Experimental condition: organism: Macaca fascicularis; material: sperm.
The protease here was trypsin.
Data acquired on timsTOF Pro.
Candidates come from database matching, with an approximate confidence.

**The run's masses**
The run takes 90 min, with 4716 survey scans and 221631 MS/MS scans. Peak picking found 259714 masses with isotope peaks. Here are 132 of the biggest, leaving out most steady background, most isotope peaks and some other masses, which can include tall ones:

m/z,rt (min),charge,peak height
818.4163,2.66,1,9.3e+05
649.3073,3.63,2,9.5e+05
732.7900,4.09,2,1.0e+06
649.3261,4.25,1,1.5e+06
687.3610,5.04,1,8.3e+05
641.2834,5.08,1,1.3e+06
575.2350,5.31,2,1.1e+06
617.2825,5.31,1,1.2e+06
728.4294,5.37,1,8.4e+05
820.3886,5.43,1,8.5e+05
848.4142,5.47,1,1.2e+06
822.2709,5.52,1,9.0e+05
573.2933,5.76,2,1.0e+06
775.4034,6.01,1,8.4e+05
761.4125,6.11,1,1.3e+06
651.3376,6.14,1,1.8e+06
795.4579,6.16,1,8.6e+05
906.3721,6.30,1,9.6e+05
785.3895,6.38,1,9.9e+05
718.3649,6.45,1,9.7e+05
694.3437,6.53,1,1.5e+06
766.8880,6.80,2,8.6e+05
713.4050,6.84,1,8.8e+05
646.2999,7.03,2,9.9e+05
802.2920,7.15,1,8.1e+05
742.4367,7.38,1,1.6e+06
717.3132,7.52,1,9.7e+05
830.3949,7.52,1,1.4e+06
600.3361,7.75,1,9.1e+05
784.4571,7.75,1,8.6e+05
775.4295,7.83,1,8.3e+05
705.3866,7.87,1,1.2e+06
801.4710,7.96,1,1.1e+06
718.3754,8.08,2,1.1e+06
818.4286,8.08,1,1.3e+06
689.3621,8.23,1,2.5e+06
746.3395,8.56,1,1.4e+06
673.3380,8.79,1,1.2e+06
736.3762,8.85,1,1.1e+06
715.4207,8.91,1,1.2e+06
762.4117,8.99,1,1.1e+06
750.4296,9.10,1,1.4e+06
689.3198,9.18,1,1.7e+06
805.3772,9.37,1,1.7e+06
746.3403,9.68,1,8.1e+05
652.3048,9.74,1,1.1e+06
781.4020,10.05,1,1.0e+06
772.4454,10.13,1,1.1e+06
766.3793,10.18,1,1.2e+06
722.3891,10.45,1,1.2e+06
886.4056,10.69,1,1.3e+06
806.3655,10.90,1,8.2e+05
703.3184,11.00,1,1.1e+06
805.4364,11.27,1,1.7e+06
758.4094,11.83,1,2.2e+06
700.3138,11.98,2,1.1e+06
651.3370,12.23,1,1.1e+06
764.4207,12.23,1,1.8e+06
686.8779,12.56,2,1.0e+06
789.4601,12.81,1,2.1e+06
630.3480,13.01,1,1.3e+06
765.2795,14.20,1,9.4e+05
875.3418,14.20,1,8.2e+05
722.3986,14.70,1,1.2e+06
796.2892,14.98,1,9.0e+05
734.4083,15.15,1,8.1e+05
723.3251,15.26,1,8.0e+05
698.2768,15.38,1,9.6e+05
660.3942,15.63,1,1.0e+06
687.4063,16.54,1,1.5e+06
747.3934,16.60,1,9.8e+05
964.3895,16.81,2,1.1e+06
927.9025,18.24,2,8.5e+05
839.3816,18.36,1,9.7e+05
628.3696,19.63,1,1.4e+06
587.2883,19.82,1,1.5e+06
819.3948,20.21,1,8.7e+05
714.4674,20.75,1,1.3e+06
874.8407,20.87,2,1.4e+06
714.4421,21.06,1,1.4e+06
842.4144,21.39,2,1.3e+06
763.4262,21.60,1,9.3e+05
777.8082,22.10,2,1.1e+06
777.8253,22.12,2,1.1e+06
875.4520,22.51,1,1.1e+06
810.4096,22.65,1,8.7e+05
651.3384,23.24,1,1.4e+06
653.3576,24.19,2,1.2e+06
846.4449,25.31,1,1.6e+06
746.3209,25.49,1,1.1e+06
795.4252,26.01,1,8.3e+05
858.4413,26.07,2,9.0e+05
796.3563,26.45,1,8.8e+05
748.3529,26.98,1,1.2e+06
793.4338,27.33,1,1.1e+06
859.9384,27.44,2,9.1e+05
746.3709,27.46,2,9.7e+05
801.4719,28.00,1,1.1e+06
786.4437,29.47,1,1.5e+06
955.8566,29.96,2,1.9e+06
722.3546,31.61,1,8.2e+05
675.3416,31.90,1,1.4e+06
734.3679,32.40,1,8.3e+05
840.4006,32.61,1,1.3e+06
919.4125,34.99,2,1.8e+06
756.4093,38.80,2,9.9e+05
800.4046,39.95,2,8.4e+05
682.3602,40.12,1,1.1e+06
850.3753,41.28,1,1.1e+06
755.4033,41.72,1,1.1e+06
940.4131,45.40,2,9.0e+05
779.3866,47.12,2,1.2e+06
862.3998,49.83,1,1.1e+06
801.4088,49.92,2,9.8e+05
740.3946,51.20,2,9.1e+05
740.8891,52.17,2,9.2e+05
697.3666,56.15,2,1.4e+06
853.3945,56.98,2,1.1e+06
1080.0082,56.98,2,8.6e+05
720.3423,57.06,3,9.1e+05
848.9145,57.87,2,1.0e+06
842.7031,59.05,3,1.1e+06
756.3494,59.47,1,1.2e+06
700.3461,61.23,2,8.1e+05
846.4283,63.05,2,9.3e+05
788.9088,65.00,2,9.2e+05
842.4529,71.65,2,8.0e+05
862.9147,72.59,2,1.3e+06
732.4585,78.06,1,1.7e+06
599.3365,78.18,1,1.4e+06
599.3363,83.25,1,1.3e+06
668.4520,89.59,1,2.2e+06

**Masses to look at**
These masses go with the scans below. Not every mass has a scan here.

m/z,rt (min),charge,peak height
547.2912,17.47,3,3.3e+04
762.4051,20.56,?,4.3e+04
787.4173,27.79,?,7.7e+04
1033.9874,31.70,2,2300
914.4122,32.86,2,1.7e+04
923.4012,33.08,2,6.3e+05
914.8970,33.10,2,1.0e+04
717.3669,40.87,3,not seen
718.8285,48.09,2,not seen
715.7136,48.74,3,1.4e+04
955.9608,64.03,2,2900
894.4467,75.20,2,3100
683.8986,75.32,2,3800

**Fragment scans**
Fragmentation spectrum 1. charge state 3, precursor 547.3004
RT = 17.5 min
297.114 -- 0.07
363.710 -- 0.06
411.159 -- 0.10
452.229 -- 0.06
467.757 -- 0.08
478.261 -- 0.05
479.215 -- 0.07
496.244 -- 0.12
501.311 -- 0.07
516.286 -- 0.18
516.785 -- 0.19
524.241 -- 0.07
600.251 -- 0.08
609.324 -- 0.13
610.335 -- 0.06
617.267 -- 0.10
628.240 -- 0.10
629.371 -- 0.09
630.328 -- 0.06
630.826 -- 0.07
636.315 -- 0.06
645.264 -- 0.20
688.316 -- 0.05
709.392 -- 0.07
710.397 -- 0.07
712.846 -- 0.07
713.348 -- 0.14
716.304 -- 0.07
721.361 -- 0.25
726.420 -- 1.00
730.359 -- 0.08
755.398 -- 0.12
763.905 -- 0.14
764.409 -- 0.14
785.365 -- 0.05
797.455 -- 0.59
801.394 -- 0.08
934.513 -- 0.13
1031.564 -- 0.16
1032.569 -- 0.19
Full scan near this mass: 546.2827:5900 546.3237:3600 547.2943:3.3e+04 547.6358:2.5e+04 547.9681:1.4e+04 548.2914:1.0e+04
Proposed peptide: ILT[Dehydrated]ANNPHAPQNIVR
Estimated probability: 85%
Not ruled out: n/a
What each peak is: 726.420: y6+ | 797.455: y7+ | 1032.569: y9+ isotope | 516.785: y9++ isotope | 516.286: y9++ | 1031.564: y9+ | 764.409: y14++ isotope | 763.905: y14++ | 609.324: b6+ | 934.513: y8+ | 755.398: y14-NH3++ | 629.371: y5+ | 467.757: y8++ | 630.826: y11++ isotope | 501.311: y4+ | 709.392: y6-NH3+ | 363.710: y6++ | 630.328: y11++ | 478.261: b5-NH3+

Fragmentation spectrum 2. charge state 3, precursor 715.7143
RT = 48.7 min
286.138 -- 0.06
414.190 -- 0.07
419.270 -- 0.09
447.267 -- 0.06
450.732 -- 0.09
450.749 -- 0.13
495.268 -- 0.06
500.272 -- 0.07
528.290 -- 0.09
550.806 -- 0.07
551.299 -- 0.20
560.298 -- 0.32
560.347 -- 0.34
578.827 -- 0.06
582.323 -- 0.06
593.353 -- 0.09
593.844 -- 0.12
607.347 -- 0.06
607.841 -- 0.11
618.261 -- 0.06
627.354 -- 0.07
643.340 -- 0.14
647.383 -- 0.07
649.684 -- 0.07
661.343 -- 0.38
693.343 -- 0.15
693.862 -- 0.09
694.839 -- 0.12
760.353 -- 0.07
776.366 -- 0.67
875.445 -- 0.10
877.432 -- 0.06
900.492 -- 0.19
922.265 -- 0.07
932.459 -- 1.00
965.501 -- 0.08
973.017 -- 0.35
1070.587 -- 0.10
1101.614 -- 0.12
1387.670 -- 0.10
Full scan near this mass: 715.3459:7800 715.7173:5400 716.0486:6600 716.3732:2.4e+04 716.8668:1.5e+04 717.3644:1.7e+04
Proposed peptide: LSPIVHLPENIGVDTPTQSK
Estimated probability: 90%
Not ruled out: n/a
What each peak is: 932.459: y9+ | 776.366: y7+ | 661.343: y6+ | 973.017: y18++ | 560.298: y5+ | 693.343: y13++ | 643.340: y6-H2O+ | 875.445: y8+ | 647.383: b6+ | 627.354: b12-NH3++ | 550.806: b10++ | 447.267: int(PIVH) | 607.347: b11++

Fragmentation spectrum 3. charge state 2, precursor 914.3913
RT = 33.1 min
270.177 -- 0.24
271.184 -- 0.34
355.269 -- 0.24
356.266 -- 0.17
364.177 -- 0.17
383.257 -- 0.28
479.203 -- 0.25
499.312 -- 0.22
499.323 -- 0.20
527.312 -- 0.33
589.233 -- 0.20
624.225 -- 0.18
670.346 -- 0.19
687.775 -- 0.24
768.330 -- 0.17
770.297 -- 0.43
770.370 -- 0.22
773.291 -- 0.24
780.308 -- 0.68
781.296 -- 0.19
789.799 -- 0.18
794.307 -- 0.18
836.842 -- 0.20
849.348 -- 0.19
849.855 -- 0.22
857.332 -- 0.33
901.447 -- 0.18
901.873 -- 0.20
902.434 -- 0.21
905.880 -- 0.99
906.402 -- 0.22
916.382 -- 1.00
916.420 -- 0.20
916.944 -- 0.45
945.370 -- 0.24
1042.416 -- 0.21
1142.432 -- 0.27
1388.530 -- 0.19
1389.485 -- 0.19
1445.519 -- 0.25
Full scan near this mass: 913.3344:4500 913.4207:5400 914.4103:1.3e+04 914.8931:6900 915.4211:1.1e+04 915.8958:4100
Proposed peptide: VGLIGSC[Carbamidomethyl]TNS[Dehydrated]SYEDMGR
Estimated probability: 20%
Not ruled out: VGLIGSC[Carbamidomethyl]T[Dehydrated]NSSYEDMGR (10%); VGLIGS[Dehydrated]C[Carbamidomethyl]TNSSYEDMGR (5%)
What each peak is, assuming the first: 905.880: prec-NH3++ | 770.297: y6+ | 527.312: b6+ | 857.332: y7+ | 383.257: b4+ | 1445.519: y13+ | 270.177: b3+ | 499.312: a6+ | 770.370: b8-H2O+ | 902.434: b9+ | 589.233: y5-H2O+

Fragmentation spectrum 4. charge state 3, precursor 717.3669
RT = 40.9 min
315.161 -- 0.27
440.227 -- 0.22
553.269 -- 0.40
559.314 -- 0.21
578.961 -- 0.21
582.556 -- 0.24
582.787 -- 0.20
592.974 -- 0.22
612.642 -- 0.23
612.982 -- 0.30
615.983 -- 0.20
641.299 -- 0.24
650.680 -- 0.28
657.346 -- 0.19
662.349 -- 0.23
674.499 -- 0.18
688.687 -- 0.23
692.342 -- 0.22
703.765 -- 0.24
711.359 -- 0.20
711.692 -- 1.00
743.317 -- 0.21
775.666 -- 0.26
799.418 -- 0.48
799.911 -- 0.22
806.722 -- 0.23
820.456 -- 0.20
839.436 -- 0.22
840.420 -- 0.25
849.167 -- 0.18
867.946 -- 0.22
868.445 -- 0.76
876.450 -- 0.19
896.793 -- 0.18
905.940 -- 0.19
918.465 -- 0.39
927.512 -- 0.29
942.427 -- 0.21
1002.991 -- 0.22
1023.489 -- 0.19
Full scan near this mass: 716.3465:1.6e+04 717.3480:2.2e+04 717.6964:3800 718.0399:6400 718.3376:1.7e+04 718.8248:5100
Proposed peptide: SNLTHSLSLPWRPSTYYK
Estimated probability: 65%
Not ruled out: n/a
What each peak is: 711.692: prec-NH3+++ | 799.418: y13++ | 553.269: b5+ | 918.465: y15++ | 315.161: b3+ | 840.420: b8+ | 839.436: b15++ | 867.946: y14++ | 711.359: prec-H2O+++

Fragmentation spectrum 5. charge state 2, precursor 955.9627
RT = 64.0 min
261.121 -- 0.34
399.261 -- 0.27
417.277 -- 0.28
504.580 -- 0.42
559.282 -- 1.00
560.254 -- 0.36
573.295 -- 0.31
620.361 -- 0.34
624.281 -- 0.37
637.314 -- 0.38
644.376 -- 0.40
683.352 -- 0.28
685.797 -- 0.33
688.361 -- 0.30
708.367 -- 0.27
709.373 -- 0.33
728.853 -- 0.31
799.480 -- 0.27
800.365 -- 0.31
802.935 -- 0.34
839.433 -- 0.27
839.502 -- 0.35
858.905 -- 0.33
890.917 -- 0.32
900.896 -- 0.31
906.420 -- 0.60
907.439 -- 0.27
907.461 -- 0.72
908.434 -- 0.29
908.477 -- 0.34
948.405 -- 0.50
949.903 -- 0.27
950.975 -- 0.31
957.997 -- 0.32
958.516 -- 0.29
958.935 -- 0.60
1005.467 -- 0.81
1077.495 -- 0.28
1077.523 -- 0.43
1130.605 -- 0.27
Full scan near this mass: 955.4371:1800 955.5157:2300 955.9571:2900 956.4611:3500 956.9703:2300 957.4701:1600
Proposed peptide: VPAFSGLYAPYWEPSAR
Estimated probability: 55%
Not ruled out: n/a
What each peak is: 559.282: b6+ | 1005.467: y8+ | 908.434: y7+

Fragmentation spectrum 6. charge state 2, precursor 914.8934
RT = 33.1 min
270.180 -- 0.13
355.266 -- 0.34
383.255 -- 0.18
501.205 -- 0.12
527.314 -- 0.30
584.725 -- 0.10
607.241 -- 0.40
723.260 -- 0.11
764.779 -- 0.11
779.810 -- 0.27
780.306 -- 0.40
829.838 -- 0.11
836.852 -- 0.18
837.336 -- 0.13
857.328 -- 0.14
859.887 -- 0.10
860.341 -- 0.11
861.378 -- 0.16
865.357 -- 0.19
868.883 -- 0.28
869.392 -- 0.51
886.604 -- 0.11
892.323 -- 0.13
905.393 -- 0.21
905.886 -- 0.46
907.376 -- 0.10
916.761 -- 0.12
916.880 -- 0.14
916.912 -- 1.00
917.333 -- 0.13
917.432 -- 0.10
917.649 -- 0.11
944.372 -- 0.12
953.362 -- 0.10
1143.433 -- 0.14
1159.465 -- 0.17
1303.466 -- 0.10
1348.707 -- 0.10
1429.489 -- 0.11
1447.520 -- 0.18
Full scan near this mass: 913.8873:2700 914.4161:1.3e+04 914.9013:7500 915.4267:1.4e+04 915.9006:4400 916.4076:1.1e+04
Proposed peptide: VGLIGSC[Carbamidomethyl]TN[Ammonia-loss]SSYEDMGR
Estimated probability: 25%
Not ruled out: n/a
What each peak is: 905.886: prec-H2O++ | 607.241: y5+ | 780.306: y14++ | 527.314: b6+ | 865.357: y16++ | 836.852: y15++ | 270.180: b3+ | 944.372: y8+ | 1429.489: y13-NH3+

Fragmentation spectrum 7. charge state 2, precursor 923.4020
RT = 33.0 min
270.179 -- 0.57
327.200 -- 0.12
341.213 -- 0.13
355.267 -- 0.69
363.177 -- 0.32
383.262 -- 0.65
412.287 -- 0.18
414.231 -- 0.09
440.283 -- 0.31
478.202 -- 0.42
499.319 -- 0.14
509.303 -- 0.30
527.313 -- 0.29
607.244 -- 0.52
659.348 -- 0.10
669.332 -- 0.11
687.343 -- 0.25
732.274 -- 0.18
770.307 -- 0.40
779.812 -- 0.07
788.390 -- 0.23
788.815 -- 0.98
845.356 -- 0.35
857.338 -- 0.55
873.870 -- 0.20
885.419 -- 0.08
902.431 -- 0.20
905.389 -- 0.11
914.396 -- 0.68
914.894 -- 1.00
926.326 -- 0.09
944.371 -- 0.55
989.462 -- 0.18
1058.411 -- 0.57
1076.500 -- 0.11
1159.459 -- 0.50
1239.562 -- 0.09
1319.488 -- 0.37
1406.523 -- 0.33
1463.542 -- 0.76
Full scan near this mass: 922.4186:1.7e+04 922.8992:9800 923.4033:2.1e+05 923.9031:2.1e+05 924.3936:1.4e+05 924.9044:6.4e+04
Proposed peptide: VGLIGSC[Carbamidomethyl]TNSSYEDMGR
Estimated probability: 99%
Not ruled out: n/a
What each peak is: 914.894: prec-NH3++ | 788.815: y14++ | 1463.542: y13+ | 355.267: a4+ | 914.396: prec-H2O++ | 383.262: b4+ | 270.179: b3+ | 1058.411: y9+ | 944.371: y8+ | 857.338: y7+ | 607.244: y5+ | 1159.459: y10+ | 478.202: y4+ | 770.307: y6+ | 1319.488: y11+ | 845.356: y15++ | 1406.523: y12+ | 363.177: y3+ | 440.283: b5+ | 509.303: b6-H2O+ | 527.313: b6+ | 687.343: b7+ | 788.390: b8+ | 902.431: b9+ | 873.870: y16++ | 989.462: b10+ | 732.274: y13++ | 412.287: a5+ | 499.319: a6+ | 341.213: int(GLIG) | 1076.500: b11+ | 669.332: b7-H2O+ | 659.348: a7+ | 1239.562: b12+ | 779.812: y14-H2O++

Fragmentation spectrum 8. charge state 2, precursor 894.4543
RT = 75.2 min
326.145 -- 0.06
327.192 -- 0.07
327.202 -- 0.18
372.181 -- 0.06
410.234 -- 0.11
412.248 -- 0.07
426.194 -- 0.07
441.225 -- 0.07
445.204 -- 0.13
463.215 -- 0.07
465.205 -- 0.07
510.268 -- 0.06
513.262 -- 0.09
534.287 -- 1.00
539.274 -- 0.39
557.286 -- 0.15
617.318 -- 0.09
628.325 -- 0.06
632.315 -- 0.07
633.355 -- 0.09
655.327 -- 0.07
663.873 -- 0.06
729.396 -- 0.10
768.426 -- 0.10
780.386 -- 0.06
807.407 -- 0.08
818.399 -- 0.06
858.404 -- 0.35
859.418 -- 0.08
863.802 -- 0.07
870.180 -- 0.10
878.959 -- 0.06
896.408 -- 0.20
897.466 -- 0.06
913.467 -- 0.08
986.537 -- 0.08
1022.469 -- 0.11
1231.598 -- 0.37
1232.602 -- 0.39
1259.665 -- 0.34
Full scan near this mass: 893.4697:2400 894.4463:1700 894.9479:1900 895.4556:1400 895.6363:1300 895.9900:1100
Proposed peptide: NVITEPIYPEVVHMF
Estimated probability: 75%
Not ruled out: n/a
What each peak is: 1232.602: y10+ isotope | 539.274: b5-H2O+ | 1231.598: y10+ | 858.404: y7+ | 327.202: b3+ | 557.286: b5+ | 410.234: b4-H2O+ | 913.467: b8-NH3+ | 632.315: y5+ | 441.225: int(ITEP)

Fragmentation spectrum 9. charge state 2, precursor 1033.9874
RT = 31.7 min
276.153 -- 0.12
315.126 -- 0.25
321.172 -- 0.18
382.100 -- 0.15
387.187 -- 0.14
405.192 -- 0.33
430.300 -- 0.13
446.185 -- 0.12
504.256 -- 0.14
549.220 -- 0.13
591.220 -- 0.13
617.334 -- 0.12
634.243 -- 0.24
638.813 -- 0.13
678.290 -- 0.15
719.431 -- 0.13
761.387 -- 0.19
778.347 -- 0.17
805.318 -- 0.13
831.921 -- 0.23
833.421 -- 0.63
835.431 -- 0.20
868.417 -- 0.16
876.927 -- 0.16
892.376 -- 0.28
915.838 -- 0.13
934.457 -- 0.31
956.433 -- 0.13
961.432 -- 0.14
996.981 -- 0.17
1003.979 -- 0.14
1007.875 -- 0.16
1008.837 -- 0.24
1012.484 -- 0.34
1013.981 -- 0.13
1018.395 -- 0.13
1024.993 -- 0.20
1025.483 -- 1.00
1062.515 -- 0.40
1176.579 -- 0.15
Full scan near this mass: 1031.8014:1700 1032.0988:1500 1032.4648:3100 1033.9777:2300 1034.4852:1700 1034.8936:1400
Proposed peptide: GQEMTSK[Carbamyl]SLQTDTIVEEK
Estimated probability: 40%
Not ruled out: n/a
What each peak is: 1025.483: prec-NH3++ | 833.421: y7+ | 1062.515: y9+ | 405.192: y3+ | 934.457: y8+ | 892.376: b8+ | 315.126: b3+ | 634.243: b6+ | 1024.993: prec-H2O++ | 996.981: y17-NH3++ | 876.927: y15++ | 868.417: y15-NH3++ | 504.256: y4+ | 387.187: y3-H2O+ | 276.153: y2+ | 446.185: int(QTDT) | 617.334: y5+

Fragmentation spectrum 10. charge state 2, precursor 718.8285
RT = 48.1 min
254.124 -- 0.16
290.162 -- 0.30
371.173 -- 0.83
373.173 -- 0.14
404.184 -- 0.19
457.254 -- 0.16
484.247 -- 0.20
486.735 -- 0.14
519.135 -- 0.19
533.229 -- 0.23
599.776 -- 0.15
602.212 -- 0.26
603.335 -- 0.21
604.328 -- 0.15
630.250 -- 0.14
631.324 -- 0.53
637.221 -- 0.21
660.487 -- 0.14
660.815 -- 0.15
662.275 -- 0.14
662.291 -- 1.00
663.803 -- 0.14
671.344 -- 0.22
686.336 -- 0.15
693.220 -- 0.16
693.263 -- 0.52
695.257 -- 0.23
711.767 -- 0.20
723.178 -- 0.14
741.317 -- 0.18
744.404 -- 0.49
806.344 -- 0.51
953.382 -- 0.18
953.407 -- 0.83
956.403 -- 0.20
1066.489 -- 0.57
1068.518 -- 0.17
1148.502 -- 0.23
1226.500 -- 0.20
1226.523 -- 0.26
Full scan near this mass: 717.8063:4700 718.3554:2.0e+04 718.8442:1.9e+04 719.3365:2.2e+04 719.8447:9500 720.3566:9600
Proposed peptide: LPC[Carbamidomethyl]IFIC[Carbamidomethyl]ENN[Deamidated]R
Estimated probability: 60%
Not ruled out: LPC[Carbamidomethyl]IFIC[Carbamidomethyl]EN[Deamidated]NR (35%)
What each peak is, assuming the first: 662.291: y10++ | 953.407: y7+ | 371.173: b3+ | 1066.489: y8+ | 631.324: b5+ | 693.263: y5+ | 806.344: y6+ | 744.404: b6+ | 1226.523: y9+ | 533.229: y4+ | 484.247: b4+ | 404.184: y3+

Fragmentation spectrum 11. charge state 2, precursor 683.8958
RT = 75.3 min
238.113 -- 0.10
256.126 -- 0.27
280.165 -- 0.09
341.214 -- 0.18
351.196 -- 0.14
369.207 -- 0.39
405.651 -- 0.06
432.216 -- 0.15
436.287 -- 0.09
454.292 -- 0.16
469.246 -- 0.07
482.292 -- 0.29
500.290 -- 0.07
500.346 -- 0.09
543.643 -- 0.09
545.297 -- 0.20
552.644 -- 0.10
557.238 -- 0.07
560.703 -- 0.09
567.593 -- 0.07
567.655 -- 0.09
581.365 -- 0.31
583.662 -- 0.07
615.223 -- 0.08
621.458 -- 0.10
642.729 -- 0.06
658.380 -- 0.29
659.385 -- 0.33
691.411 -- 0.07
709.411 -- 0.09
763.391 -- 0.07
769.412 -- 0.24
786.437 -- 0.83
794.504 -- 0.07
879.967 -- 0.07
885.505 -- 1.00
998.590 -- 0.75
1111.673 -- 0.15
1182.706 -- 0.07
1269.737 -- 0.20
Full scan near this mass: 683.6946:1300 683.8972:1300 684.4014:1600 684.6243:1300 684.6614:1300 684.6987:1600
Proposed peptide: no reliable match

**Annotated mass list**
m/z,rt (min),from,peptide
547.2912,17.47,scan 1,ILT[Dehydrated]ANNPHAPQNIVR
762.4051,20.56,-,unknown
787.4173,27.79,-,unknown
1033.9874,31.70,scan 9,GQEMTSK[Carbamyl]SLQTDTIVEEK (only a guess)
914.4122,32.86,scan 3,VGLIGSC[Carbamidomethyl]TNS[Dehydrated]SYEDMGR (only a guess)
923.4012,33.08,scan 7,VGLIGSC[Carbamidomethyl]TNSSYEDMGR
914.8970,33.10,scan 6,VGLIGSC[Carbamidomethyl]TN[Ammonia-loss]SSYEDMGR (only a guess)
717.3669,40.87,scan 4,SNLTHSLSLPWRPSTYYK (uncertain)
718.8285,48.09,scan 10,LPC[Carbamidomethyl]IFIC[Carbamidomethyl]ENN[Deamidated]R (site uncertain)
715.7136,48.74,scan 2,LSPIVHLPENIGVDTPTQSK
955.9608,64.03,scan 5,VPAFSGLYAPYWEPSAR (uncertain)
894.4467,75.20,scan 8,NVITEPIYPEVVHMF (uncertain)
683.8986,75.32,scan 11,unknown